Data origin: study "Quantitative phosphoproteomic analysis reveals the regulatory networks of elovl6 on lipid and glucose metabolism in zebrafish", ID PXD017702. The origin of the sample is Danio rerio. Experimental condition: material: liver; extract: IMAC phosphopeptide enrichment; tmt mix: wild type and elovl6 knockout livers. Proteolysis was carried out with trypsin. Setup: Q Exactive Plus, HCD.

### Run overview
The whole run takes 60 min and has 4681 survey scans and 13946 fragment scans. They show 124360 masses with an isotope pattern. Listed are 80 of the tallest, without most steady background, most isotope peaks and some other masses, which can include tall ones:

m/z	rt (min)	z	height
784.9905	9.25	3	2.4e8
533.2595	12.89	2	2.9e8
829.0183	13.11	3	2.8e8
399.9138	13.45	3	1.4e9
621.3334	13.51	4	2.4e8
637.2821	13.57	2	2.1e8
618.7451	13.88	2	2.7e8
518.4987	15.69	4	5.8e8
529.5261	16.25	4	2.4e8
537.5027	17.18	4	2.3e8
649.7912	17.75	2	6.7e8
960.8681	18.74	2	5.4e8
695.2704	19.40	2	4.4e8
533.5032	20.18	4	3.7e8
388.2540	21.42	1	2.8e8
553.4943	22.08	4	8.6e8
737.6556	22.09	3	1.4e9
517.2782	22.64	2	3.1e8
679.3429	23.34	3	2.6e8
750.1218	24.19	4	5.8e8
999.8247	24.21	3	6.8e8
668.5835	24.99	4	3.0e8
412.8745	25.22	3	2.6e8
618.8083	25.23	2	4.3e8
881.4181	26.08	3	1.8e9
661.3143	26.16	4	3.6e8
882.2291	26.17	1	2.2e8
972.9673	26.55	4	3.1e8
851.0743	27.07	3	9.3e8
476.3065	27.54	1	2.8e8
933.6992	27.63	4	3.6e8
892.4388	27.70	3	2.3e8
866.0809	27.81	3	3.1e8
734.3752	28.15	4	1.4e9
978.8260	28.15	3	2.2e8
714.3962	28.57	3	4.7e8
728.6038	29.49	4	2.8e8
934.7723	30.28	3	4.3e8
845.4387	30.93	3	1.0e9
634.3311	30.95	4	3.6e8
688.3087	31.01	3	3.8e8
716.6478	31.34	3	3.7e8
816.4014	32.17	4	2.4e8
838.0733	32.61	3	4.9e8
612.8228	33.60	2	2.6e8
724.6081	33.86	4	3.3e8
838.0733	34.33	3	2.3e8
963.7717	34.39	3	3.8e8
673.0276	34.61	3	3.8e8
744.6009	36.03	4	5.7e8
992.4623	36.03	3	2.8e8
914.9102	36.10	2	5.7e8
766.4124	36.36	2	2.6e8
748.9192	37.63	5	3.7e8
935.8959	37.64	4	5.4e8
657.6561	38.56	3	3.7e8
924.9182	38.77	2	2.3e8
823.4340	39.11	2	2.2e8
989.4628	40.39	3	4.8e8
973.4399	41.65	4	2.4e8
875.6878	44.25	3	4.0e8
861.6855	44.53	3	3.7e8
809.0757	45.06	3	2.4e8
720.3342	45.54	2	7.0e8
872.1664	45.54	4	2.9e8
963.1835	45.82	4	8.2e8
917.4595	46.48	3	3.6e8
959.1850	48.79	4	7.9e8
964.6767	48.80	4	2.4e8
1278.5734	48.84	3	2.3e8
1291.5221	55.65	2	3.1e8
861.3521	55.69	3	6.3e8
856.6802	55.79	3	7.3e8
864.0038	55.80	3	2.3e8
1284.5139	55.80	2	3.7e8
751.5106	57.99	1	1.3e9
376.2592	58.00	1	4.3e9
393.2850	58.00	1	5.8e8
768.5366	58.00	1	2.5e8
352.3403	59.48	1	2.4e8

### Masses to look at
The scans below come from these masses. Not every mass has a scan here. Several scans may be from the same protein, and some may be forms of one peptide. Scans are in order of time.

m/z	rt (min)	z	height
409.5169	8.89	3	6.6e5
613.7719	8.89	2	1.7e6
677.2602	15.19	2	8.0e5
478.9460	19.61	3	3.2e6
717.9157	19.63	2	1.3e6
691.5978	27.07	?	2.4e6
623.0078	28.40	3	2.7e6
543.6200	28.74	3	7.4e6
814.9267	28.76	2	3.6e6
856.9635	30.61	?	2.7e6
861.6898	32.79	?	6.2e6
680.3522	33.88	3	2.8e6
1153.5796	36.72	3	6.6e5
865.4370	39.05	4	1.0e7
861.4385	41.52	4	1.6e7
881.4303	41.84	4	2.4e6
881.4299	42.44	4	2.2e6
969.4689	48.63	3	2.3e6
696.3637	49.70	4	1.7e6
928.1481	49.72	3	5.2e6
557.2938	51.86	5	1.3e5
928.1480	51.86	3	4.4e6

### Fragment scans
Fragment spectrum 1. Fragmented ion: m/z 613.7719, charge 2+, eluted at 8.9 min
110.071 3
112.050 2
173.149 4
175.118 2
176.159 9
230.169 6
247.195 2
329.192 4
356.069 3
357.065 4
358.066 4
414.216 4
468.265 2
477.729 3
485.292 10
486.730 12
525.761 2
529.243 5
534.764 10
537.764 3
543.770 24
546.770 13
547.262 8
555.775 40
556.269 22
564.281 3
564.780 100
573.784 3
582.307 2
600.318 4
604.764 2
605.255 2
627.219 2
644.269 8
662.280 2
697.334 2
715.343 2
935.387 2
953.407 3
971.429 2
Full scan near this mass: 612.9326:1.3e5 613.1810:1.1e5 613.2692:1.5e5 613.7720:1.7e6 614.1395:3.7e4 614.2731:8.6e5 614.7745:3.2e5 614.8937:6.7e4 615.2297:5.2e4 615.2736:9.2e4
Sequence: [+229.1629]-S[+79.9663]DDDRGPR - near certain, 99%
Source protein: Eukaryotic translation initiation factor 3 subunit A (eif3a, Q6PCR7)
Fragment matches: [(175.118, "y_1"), (230.169, "whole tag"), (329.192, "y_3"), (414.216, "b_2-H3PO4"), (468.265, "y_4-NH3"), (477.729, "b_7-H3PO4^2+"), (485.292, "y_4"), (529.243, "b_3-H3PO4"), (564.780, "precursor-H3PO4^2+"), (582.307, "y_5-H2O"), (600.318, "y_5"), (604.764, "precursor-H2O^2+"), (605.255, "precursor-NH3^2+"), (627.219, "b_3"), (644.269, "b_4-H3PO4"), (697.334, "y_6-H2O"), (715.343, "y_6")]

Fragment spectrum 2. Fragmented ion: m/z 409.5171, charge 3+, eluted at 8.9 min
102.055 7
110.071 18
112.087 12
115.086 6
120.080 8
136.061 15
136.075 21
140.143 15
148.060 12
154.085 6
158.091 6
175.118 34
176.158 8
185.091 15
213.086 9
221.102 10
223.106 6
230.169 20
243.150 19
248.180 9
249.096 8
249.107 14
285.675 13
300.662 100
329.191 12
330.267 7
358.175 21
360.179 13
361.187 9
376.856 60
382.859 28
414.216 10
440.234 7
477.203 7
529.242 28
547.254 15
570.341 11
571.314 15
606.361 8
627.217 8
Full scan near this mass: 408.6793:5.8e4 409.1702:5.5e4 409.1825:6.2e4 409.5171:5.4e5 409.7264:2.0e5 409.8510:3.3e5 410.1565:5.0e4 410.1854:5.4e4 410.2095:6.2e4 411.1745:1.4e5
Same neutral mass as scan 1, at another charge and at about the same time. The peaks in common include that scan's b_3, y_1 and y_3.
Sequence: [+229.1629]-S[+79.9663]DDDRGPR - near certain, 99%
Source protein: Eukaryotic translation initiation factor 3 subunit A (eif3a, Q6PCR7)
Fragment matches: [(112.087, "imm(R-NH3)"), (158.091, "y_1-NH3"), (175.118, "y_1"), (230.169, "whole tag"), (243.150, "y_4^2+"), (300.662, "y_5^2+"), (329.191, "y_3"), (358.175, "y_6^2+"), (376.856, "precursor-H3PO4^3+"), (414.216, "b_2-H3PO4"), (529.242, "b_3-H3PO4"), (627.217, "b_3")]

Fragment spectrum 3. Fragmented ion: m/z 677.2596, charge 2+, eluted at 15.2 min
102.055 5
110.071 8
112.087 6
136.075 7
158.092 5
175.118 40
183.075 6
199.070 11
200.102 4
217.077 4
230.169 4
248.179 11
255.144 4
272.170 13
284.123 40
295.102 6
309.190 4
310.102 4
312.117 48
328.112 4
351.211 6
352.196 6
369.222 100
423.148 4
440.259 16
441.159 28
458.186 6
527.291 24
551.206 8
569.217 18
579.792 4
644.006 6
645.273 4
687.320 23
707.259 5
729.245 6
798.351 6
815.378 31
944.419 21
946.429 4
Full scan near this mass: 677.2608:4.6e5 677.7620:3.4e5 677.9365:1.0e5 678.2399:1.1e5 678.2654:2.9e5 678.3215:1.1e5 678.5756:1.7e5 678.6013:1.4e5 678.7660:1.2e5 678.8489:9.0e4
Sequence: [+42.0106]-AS[+79.9663]EEQC[+57.0215]SAPPR - near certain, 99%
Source protein: Dolichyldiphosphatase (dolpp1, Q5XJT5)
Fragment matches: [(102.055, "imm(E)"), (112.087, "imm(R-NH3)"), (158.092, "y_1-NH3"), (175.118, "y_1"), (183.075, "b_2-H3PO4"), (255.144, "y_2-NH3"), (272.170, "y_2"), (312.117, "b_3-H3PO4"), (351.211, "y_3-H2O"), (352.196, "y_3-NH3"), (369.222, "y_3"), (440.259, "y_4"), (441.159, "b_4-H3PO4"), (527.291, "y_5"), (569.217, "b_5-H3PO4"), (687.320, "y_6"), (729.245, "b_6-H3PO4"), (798.351, "y_7-NH3"), (815.378, "y_7"), (944.419, "y_8")]

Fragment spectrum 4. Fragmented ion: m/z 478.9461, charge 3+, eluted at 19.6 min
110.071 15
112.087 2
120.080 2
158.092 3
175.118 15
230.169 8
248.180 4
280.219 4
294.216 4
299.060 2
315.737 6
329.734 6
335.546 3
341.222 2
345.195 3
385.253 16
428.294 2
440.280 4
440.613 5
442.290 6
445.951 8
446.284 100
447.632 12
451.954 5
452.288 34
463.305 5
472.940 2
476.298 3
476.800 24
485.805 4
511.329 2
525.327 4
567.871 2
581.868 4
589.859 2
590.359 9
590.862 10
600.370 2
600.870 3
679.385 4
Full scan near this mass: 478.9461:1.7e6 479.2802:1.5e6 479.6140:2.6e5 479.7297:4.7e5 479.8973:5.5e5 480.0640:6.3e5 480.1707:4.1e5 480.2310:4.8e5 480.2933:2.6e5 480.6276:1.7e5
Sequence: [+229.1629]-K[+229.1629]APQS[+79.9663]PLR - near certain, 99%
Source protein: Uncharacterized protein isoform X1 (zmym4.2, A0A8M2B6F4)
Fragment matches: [(112.087, "imm(R-NH3)"), (158.092, "y_1-NH3"), (175.118, "y_1"), (230.169, "whole tag"), (294.216, "b_1^2+"), (329.734, "b_2^2+"), (385.253, "y_3"), (442.290, "b_4^2+"), (446.284, "precursor-H3PO4^3+"), (472.940, "precursor-H2O^3+"), (476.800, "b_5-H3PO4^2+"), (525.327, "b_6-H3PO4^2+"), (581.868, "b_7-H3PO4^2+"), (679.385, "y_6-H3PO4")]

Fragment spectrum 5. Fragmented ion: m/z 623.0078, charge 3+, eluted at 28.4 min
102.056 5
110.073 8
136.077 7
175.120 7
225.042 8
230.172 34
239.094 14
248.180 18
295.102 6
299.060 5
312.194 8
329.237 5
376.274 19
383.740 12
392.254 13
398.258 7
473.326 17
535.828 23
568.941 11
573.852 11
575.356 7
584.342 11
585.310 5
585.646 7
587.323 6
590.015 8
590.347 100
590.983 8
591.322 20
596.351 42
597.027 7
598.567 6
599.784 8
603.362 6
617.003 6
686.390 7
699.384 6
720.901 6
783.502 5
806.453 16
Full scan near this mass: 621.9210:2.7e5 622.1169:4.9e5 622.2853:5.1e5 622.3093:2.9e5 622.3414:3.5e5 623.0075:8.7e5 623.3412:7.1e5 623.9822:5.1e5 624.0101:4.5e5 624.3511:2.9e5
Sequence: [+229.1629]-VS[+79.9663]VSDSVTPPGRK[+229.1629] - very likely, 85% or [+229.1629]-VSVS[+79.9663]DSVTPPGRK[+229.1629] - long shot, 5%
Source protein: Rho guanine nucleotide exchange factor 1 isoform X1 (arhgef1, A0A8M9P7X5)
Fragment matches (best match): [(230.172, "whole tag"), (329.237, "b_1"), (376.274, "y_1"), (383.740, "y_5-NH3^2+"), (392.254, "y_5^2+"), (398.258, "b_2-H3PO4"), (535.828, "y_8^2+"), (590.347, "precursor-H3PO4^3+"), (617.003, "precursor-H2O^3+"), (686.390, "y_11^2+"), (699.384, "b_5-H3PO4"), (720.901, "y_12-H3PO4^2+"), (783.502, "y_5")]

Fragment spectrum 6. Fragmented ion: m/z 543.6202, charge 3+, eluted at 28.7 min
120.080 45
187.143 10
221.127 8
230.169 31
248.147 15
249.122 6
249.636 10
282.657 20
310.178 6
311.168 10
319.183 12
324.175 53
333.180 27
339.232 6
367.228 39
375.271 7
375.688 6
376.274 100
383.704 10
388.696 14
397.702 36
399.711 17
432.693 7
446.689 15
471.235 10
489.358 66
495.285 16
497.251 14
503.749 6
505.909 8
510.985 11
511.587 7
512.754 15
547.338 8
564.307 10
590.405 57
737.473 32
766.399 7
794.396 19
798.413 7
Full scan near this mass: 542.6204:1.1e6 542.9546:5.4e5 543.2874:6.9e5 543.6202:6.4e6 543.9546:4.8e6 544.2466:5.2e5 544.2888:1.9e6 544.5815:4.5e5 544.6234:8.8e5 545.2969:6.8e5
Sequence: [+229.1629]-HQS[+79.9663]TEFTIK[+229.1629] - very likely, 95%
Source protein: Discoidin, CUB and LCCL domain-containing 1 (dcbld1, F1QGI1)
Fragment matches: [(120.080, "imm(F)"), (221.127, "FT-CO internal"), (230.169, "whole tag"), (248.147, "b_2^2+"), (249.122, "FT internal"), (282.657, "b_3-H3PO4^2+"), (333.180, "b_4-H3PO4^2+"), (339.232, "a_1"), (367.228, "b_1"), (376.274, "y_1"), (397.702, "b_5-H3PO4^2+"), (446.689, "b_5^2+"), (471.235, "b_6-H3PO4^2+"), (489.358, "y_2"), (495.285, "b_2"), (564.307, "b_3-H3PO4"), (590.405, "y_3"), (737.473, "y_4"), (794.396, "b_5-H3PO4")]

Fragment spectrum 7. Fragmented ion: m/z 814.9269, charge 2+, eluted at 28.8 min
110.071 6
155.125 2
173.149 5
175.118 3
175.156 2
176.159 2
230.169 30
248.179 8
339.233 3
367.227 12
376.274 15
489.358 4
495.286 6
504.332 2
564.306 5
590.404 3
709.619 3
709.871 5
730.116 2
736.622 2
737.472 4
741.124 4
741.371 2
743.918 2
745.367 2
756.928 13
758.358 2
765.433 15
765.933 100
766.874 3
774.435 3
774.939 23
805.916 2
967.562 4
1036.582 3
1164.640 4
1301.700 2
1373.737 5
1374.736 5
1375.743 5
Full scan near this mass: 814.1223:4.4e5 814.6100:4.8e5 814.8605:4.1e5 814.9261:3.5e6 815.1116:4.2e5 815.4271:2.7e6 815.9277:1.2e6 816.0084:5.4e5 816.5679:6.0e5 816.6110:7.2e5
Same neutral mass as scan 6, at another charge and at about the same time. Recurring here: that scan's b_1, b_2, y_1, y_2, y_3 and y_4.
Sequence: [+229.1629]-HQS[+79.9663]TEFTIK[+229.1629] - near certain, 98%
Source protein: Discoidin, CUB and LCCL domain-containing 1 (dcbld1, F1QGI1)
Fragment matches: [(110.071, "imm(H)"), (230.169, "whole tag"), (339.233, "a_1"), (367.227, "b_1"), (376.274, "y_1"), (489.358, "y_2"), (495.286, "b_2"), (564.306, "b_3-H3PO4"), (590.404, "y_3"), (737.472, "y_4"), (765.933, "precursor-H3PO4^2+"), (805.916, "precursor-H2O^2+"), (967.562, "y_6"), (1036.582, "y_7-H3PO4"), (1164.640, "y_8-H3PO4")]

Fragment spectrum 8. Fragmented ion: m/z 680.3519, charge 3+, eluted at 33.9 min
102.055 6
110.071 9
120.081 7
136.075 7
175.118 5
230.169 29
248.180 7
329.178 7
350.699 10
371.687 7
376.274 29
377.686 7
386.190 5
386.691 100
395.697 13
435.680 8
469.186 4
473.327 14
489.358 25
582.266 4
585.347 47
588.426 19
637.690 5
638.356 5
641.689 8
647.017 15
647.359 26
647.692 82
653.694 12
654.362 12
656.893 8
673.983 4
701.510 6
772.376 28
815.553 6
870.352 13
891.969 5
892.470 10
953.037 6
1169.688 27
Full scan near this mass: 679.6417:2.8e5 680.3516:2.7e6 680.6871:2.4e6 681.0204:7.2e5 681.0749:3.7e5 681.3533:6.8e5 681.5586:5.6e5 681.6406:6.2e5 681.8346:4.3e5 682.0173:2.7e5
Sequence: [+229.1629]-SS[+79.9663]RDDPPC[+57.0215]NLVLK[+229.1629] - toss-up, 50% or [+229.1629]-S[+79.9663]SRDDPPC[+57.0215]NLVLK[+229.1629] - toss-up, 50%
Source protein: Nuclear factor 7, brain (trim35-45, F1QZQ5)
Fragment matches (best match): [(230.169, "whole tag"), (329.178, "b_4-H3PO4^2+"), (376.274, "y_1"), (386.691, "b_5-H3PO4^2+"), (435.680, "b_5^2+"), (469.186, "PPC[+57.0215]N internal"), (489.358, "y_2"), (582.266, "PPC[+57.0215]NL internal"), (585.347, "y_8^2+"), (588.426, "y_3"), (647.692, "precursor-H3PO4^3+"), (701.510, "y_4"), (772.376, "b_5-H3PO4"), (815.553, "y_5"), (870.352, "b_5"), (1169.688, "y_8")]

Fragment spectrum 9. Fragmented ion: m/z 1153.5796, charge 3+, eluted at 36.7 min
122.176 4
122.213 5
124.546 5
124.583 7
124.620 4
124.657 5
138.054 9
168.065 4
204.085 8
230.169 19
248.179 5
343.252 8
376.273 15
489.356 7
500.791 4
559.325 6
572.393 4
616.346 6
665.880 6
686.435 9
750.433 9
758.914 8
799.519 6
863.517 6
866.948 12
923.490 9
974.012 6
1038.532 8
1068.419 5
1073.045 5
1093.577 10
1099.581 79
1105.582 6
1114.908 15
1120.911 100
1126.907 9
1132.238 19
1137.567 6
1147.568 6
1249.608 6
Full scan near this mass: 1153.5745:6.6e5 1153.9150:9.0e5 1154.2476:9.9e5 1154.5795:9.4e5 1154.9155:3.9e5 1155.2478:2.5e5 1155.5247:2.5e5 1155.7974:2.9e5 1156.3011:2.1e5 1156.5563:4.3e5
Sequence: [+229.1629]-ISEGK[+229.1629]EEVGESELTES[+79.9663]ESHLNM[+15.9949]LK[+229.1629] - very likely, 90% or [+229.1629]-ISEGK[+229.1629]EEVGESELTESES[+79.9663]HLNM[+15.9949]LK[+229.1629] - long shot, 10%
Source protein: Cationic amino acid transporter 2 (slc7a2, Q5PR34)
Fragment matches (best match): [(230.169, "whole tag"), (343.252, "b_1"), (376.273, "y_1"), (489.356, "y_2"), (500.791, "y_6^2+"), (559.325, "b_3"), (572.393, "y_3-CH4SO"), (616.346, "b_4"), (665.880, "b_8^2+"), (686.435, "y_4-CH4SO"), (750.433, "y_4"), (758.914, "b_10^2+"), (799.519, "y_5-CH4SO"), (863.517, "y_5"), (866.948, "b_12^2+"), (923.490, "b_13^2+"), (974.012, "b_14^2+"), (1038.532, "b_15^2+"), (1073.045, "b_16-H3PO4^2+"), (1120.911, "precursor-H3PO4^3+"), (1132.238, "precursor-CH4SO^3+"), (1137.567, "b_17-H3PO4^2+"), (1147.568, "precursor-H2O^3+"), (1249.608, "b_19-H3PO4^2+")]

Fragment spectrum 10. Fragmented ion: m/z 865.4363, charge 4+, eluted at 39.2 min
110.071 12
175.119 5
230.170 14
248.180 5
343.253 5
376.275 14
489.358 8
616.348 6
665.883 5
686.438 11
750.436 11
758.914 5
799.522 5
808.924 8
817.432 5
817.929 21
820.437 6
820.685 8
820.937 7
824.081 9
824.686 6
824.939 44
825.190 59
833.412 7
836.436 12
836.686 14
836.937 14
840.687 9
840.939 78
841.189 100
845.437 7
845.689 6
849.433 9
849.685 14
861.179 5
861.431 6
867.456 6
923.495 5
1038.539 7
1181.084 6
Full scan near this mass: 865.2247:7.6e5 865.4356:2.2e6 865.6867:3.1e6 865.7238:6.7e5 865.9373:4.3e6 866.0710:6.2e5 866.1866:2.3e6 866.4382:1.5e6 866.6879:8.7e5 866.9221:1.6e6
Sequence: [+229.1629]-ISEGK[+229.1629]EEVGESELTESES[+79.9663]HLNM[+15.9949]LK[+229.1629] - toss-up, 45% or [+229.1629]-ISEGK[+229.1629]EEVGESELTES[+79.9663]ESHLNM[+15.9949]LK[+229.1629] - long shot, 35% or [+229.1629]-ISEGK[+229.1629]EEVGESELT[+79.9663]ESESHLNM[+15.9949]LK[+229.1629] - long shot, 5%
Source protein: Cationic amino acid transporter 2 (slc7a2, Q5PR34)
Fragment matches (best match): [(110.071, "imm(H)"), (230.170, "whole tag"), (343.253, "b_1"), (376.275, "y_1"), (489.358, "y_2"), (616.348, "b_4"), (665.883, "b_8^2+"), (686.438, "y_4-CH4SO"), (750.436, "y_4"), (758.914, "b_10^2+"), (799.522, "y_5-CH4SO"), (840.939, "precursor-H3PO4^4+"), (841.189, "precursor-H3PO4^4+ iso1"), (849.433, "precursor-CH4SO^4+"), (849.685, "precursor-CH4SO^4+ iso1"), (861.179, "precursor-NH3^4+"), (861.431, "precursor-NH3^4+ iso1"), (923.495, "b_13^2+"), (1038.539, "b_15^2+"), (1181.084, "b_18-H3PO4^2+")]

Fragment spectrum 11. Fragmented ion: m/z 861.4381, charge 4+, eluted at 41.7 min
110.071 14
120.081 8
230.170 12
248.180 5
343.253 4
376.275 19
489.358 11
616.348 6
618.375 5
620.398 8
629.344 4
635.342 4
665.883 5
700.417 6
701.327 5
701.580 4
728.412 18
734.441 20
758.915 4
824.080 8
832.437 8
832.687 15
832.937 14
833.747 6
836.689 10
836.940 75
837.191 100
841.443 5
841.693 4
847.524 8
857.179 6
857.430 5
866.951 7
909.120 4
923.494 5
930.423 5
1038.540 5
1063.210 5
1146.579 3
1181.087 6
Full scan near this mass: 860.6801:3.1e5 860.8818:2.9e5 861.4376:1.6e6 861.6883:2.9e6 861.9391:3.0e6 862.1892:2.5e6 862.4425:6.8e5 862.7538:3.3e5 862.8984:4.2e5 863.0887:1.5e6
Relative to scan 9, this peptide measures about 15.99 Da lighter. Shared peaks include scan 9's b_4, b_8^2+, b_10^2+, b_12^2+, b_13^2+, b_15^2+, y_1 and y_2. Shifted by that mass: that scan's y_4 to 734.441, y_5 to 847.524.
Sequence: [+229.1629]-ISEGK[+229.1629]EEVGESELTES[+79.9663]ESHLNMLK[+229.1629] - toss-up, 50% or [+229.1629]-ISEGK[+229.1629]EEVGESELTESES[+79.9663]HLNMLK[+229.1629] - toss-up, 45%
Source protein: Cationic amino acid transporter 2 (slc7a2, Q5PR34)
Fragment matches (best match): [(110.071, "imm(H)"), (230.170, "whole tag"), (343.253, "b_1"), (376.275, "y_1"), (489.358, "y_2"), (616.348, "b_4"), (620.398, "y_3"), (635.342, "y_9-H3PO4^2+"), (665.883, "b_8^2+"), (734.441, "y_4"), (758.915, "b_10^2+"), (836.940, "precursor-H3PO4^4+"), (837.191, "precursor-H3PO4^4+ iso1"), (847.524, "y_5"), (857.179, "precursor-NH3^4+"), (857.430, "precursor-NH3^4+ iso1"), (866.951, "b_12^2+"), (923.494, "b_13^2+"), (1038.540, "b_15^2+"), (1181.087, "b_18-H3PO4^2+")]

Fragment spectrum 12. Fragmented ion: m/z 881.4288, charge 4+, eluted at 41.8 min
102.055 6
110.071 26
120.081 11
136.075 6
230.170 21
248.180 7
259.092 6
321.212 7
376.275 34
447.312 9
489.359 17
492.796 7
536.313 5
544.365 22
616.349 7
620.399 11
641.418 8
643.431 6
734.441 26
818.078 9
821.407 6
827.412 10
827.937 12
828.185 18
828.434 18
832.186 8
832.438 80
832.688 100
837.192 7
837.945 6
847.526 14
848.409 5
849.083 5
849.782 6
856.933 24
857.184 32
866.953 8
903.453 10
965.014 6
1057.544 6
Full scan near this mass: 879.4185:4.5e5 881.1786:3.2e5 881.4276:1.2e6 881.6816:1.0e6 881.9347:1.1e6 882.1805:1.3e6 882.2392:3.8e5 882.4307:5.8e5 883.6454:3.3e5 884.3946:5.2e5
Sequence: [+229.1629]-ISEGK[+229.1629]EEVGESELT[+79.9663]ES[+79.9663]ESHLNMLK[+229.1629] - toss-up, 45% or [+229.1629]-ISEGK[+229.1629]EEVGES[+79.9663]ELTES[+79.9663]ESHLNMLK[+229.1629] - long shot, 15% or [+229.1629]-ISEGK[+229.1629]EEVGESELT[+79.9663]ESES[+79.9663]HLNMLK[+229.1629] - long shot, 10% or [+229.1629]-ISEGK[+229.1629]EEVGESELTES[+79.9663]ES[+79.9663]HLNMLK[+229.1629] - long shot, 5%
Source protein: Cationic amino acid transporter 2 (slc7a2, Q5PR34), if the peptide is right
Fragment matches (best match): [(102.055, "imm(E)"), (110.071, "imm(H)"), (230.170, "whole tag"), (376.275, "y_1"), (489.359, "y_2"), (492.796, "y_6^2+"), (536.313, "y_7^2+"), (616.349, "b_4"), (620.399, "y_3"), (734.441, "y_4"), (847.526, "y_5"), (856.933, "precursor-H3PO4^4+"), (857.184, "precursor-H3PO4^4+ iso1"), (866.953, "b_12^2+"), (965.014, "b_14-H3PO4^2+")]

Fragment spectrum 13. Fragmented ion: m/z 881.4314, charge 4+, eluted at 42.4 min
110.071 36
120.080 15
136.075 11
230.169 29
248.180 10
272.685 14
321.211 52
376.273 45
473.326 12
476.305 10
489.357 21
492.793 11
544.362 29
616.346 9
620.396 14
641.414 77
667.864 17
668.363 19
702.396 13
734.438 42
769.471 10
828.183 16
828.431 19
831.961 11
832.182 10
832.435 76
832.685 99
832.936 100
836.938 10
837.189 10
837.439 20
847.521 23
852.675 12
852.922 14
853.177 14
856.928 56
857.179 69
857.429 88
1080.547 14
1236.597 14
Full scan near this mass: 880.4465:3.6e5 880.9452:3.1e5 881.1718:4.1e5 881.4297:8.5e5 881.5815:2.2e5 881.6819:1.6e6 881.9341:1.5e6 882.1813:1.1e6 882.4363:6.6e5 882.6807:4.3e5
Sequence: [+229.1629]-ISEGK[+229.1629]EEVGES[+79.9663]ELTES[+79.9663]ESHLNMLK[+229.1629] - long shot, 20% or [+229.1629]-ISEGK[+229.1629]EEVGES[+79.9663]ELTESES[+79.9663]HLNMLK[+229.1629] - long shot, 20% or [+229.1629]-ISEGK[+229.1629]EEVGESELTES[+79.9663]ES[+79.9663]HLNMLK[+229.1629] - long shot, 15% or [+229.1629]-ISEGK[+229.1629]EEVGES[+79.9663]ELT[+79.9663]ESESHLNMLK[+229.1629] - long shot, 10%
Source protein: Cationic amino acid transporter 2 (slc7a2, Q5PR34), if the peptide is right
Fragment matches (best match): [(110.071, "imm(H)"), (230.169, "whole tag"), (376.273, "y_1"), (489.357, "y_2"), (492.793, "y_6^2+"), (616.346, "b_4"), (620.396, "y_3"), (734.438, "y_4"), (847.521, "y_5"), (856.928, "precursor-H3PO4^4+"), (857.179, "precursor-H3PO4^4+ iso1"), (857.429, "precursor-H3PO4^4+ iso2")]

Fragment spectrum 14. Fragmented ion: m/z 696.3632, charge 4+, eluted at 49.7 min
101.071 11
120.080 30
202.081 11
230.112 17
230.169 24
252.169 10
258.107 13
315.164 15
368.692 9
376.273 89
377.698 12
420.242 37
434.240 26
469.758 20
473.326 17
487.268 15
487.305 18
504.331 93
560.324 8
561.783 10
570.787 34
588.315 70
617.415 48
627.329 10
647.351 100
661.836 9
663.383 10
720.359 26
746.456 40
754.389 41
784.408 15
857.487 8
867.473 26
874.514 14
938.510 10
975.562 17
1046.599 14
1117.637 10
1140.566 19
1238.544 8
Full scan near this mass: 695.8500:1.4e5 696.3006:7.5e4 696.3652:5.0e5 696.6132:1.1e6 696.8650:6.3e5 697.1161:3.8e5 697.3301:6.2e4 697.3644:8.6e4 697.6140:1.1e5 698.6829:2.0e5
Sequence: [+229.1629]-EQTPS[+79.9663]IASDISNLAATQELQK[+229.1629] - very likely, 90% or [+229.1629]-EQT[+79.9663]PSIASDISNLAATQELQK[+229.1629] - long shot, 5%
Source protein: Extended synaptotagmin-2-A isoform X1 (esyt2a, A0A8M2BIQ8)
Fragment matches (best match): [(101.071, "imm(Q)"), (202.081, "SN internal"), (230.112, "QT internal"), (230.169, "whole tag"), (258.107, "QE internal"), (315.164, "ISN internal"), (376.273, "y_1"), (487.268, "b_2"), (487.305, "y_2-NH3"), (504.331, "y_2"), (560.324, "a_3"), (588.315, "b_3"), (617.415, "y_3"), (746.456, "y_4"), (754.389, "b_5-H3PO4"), (857.487, "y_5-NH3"), (867.473, "b_6-H3PO4"), (874.514, "y_5"), (938.510, "b_7-H3PO4"), (975.562, "y_6"), (1046.599, "y_7"), (1117.637, "y_8"), (1140.566, "b_9-H3PO4"), (1238.544, "b_9")]

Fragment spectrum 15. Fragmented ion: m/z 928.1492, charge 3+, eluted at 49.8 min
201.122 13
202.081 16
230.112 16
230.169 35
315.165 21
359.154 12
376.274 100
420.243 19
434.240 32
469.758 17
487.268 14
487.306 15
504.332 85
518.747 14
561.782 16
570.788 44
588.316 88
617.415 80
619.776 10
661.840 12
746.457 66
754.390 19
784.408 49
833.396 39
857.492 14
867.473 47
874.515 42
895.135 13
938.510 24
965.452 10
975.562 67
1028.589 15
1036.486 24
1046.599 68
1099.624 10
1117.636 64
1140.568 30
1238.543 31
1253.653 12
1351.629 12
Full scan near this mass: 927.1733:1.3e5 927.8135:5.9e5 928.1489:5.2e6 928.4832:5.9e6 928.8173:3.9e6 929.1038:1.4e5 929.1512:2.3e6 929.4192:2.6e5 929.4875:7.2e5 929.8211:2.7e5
Same neutral mass as scan 14, at another charge and at about the same time. The peaks in common include scan 14's y_1, y_2, y_3, y_4, y_5, y_6, y_7 and y_8.
Sequence: [+229.1629]-EQTPS[+79.9663]IASDISNLAATQELQK[+229.1629] - very likely, 95% or [+229.1629]-EQT[+79.9663]PSIASDISNLAATQELQK[+229.1629] - long shot, 5%
Source protein: Extended synaptotagmin-2-A isoform X1 (esyt2a, A0A8M2BIQ8)
Fragment matches (best match): [(201.122, "IS internal"), (202.081, "SN internal"), (230.112, "QT internal"), (230.169, "whole tag"), (315.165, "ISN internal"), (359.154, "TQE internal"), (376.274, "y_1"), (487.268, "b_2"), (487.306, "y_2-NH3"), (504.332, "y_2"), (588.316, "b_3"), (617.415, "y_3"), (746.457, "y_4"), (754.390, "b_5-H3PO4"), (857.492, "y_5-NH3"), (867.473, "b_6-H3PO4"), (874.515, "y_5"), (938.510, "b_7-H3PO4"), (965.452, "b_6"), (975.562, "y_6"), (1028.589, "y_7-H2O"), (1036.486, "b_7"), (1046.599, "y_7"), (1099.624, "y_8-H2O"), (1117.636, "y_8"), (1140.568, "b_9-H3PO4"), (1238.543, "b_9"), (1253.653, "b_10-H3PO4"), (1351.629, "b_10")]

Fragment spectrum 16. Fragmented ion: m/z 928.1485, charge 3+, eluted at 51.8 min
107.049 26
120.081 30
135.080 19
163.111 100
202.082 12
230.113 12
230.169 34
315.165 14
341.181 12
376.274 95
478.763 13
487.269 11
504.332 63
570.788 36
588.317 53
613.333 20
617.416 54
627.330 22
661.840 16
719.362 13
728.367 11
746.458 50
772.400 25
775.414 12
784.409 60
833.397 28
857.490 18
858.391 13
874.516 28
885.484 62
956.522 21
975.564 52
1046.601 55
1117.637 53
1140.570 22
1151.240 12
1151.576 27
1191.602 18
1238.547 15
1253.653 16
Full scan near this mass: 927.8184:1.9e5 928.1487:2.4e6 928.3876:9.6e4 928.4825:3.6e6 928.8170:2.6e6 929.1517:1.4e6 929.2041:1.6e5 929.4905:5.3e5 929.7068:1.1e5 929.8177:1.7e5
The same neutral mass as scan 14, in a different charge state, but 2 min later. A modification may sit on another residue here, which would move the fragments between the two sites. Recurring here: that scan's y_1, y_2, y_3, y_4, y_5, y_6, y_7 and y_8.
Sequence: [+229.1629]-EQTPSIAS[+79.9663]DISNLAATQELQK[+229.1629] - near certain, 99%
Source protein: Extended synaptotagmin-2-A isoform X1 (esyt2a, A0A8M2BIQ8)
Fragment matches: [(202.082, "SN internal"), (230.113, "QT internal"), (230.169, "whole tag"), (315.165, "ISN internal"), (376.274, "y_1"), (487.269, "b_2"), (504.332, "y_2"), (588.317, "b_3"), (617.416, "y_3"), (746.458, "y_4"), (772.400, "b_5"), (857.490, "y_5-NH3"), (874.516, "y_5"), (885.484, "b_6"), (956.522, "b_7"), (975.564, "y_6"), (1046.601, "y_7"), (1117.637, "y_8"), (1140.570, "b_9-H3PO4"), (1238.547, "b_9"), (1253.653, "b_10-H3PO4")]

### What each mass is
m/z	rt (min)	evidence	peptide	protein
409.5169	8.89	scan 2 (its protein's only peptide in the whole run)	[+229.1629]-S[+79.9663]DDDRGPR	eif3a (rests on one peptide)
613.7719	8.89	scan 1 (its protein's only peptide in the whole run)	[+229.1629]-S[+79.9663]DDDRGPR	eif3a (rests on one peptide)
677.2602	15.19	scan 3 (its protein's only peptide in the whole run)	[+42.0106]-AS[+79.9663]EEQC[+57.0215]SAPPR	dolpp1 (rests on one peptide)
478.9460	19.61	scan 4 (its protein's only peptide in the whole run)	[+229.1629]-K[+229.1629]APQS[+79.9663]PLR	zmym4.2 (rests on one peptide)
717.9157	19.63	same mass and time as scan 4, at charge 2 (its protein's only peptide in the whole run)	[+229.1629]-K[+229.1629]APQS[+79.9663]PLR	zmym4.2 (rests on one peptide)
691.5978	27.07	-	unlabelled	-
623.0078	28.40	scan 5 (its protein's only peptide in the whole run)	[+229.1629]-VS[+79.9663]VSDSVTPPGRK[+229.1629] (site uncertain)	arhgef1 (rests on one peptide)
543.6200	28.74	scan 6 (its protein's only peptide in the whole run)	[+229.1629]-HQS[+79.9663]TEFTIK[+229.1629]	dcbld1 (rests on one peptide)
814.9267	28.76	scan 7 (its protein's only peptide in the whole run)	[+229.1629]-HQS[+79.9663]TEFTIK[+229.1629]	dcbld1 (rests on one peptide)
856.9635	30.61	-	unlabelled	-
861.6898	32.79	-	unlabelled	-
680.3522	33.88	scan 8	[+229.1629]-SS[+79.9663]RDDPPC[+57.0215]NLVLK[+229.1629] (site uncertain)	trim35-45
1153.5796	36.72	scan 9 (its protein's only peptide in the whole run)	[+229.1629]-ISEGK[+229.1629]EEVGESELTES[+79.9663]ESHLNM[+15.9949]LK[+229.1629] (site uncertain)	slc7a2 (rests on one peptide)
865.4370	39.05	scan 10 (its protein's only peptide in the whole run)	[+229.1629]-ISEGK[+229.1629]EEVGESELTESES[+79.9663]HLNM[+15.9949]LK[+229.1629] (site uncertain)	slc7a2 (rests on one peptide)
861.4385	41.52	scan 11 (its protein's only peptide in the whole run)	[+229.1629]-ISEGK[+229.1629]EEVGESELTES[+79.9663]ESHLNMLK[+229.1629] (site uncertain)	slc7a2 (rests on one peptide)
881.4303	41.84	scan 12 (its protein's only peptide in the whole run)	[+229.1629]-ISEGK[+229.1629]EEVGESELT[+79.9663]ES[+79.9663]ESHLNMLK[+229.1629] (only a guess)	slc7a2, if the peptide is right (rests on one peptide)
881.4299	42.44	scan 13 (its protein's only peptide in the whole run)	[+229.1629]-ISEGK[+229.1629]EEVGES[+79.9663]ELTES[+79.9663]ESHLNMLK[+229.1629] (only a guess)	slc7a2, if the peptide is right (rests on one peptide)
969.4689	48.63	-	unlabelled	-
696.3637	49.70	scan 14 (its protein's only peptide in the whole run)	[+229.1629]-EQTPS[+79.9663]IASDISNLAATQELQK[+229.1629] (site uncertain)	esyt2a (rests on one peptide)
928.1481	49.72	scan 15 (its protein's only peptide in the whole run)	[+229.1629]-EQTPS[+79.9663]IASDISNLAATQELQK[+229.1629] (site uncertain)	esyt2a (rests on one peptide)
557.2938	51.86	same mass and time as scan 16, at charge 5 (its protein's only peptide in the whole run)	[+229.1629]-EQTPSIAS[+79.9663]DISNLAATQELQK[+229.1629]	esyt2a (rests on one peptide)
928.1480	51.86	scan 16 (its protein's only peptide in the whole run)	[+229.1629]-EQTPSIAS[+79.9663]DISNLAATQELQK[+229.1629]	esyt2a (rests on one peptide)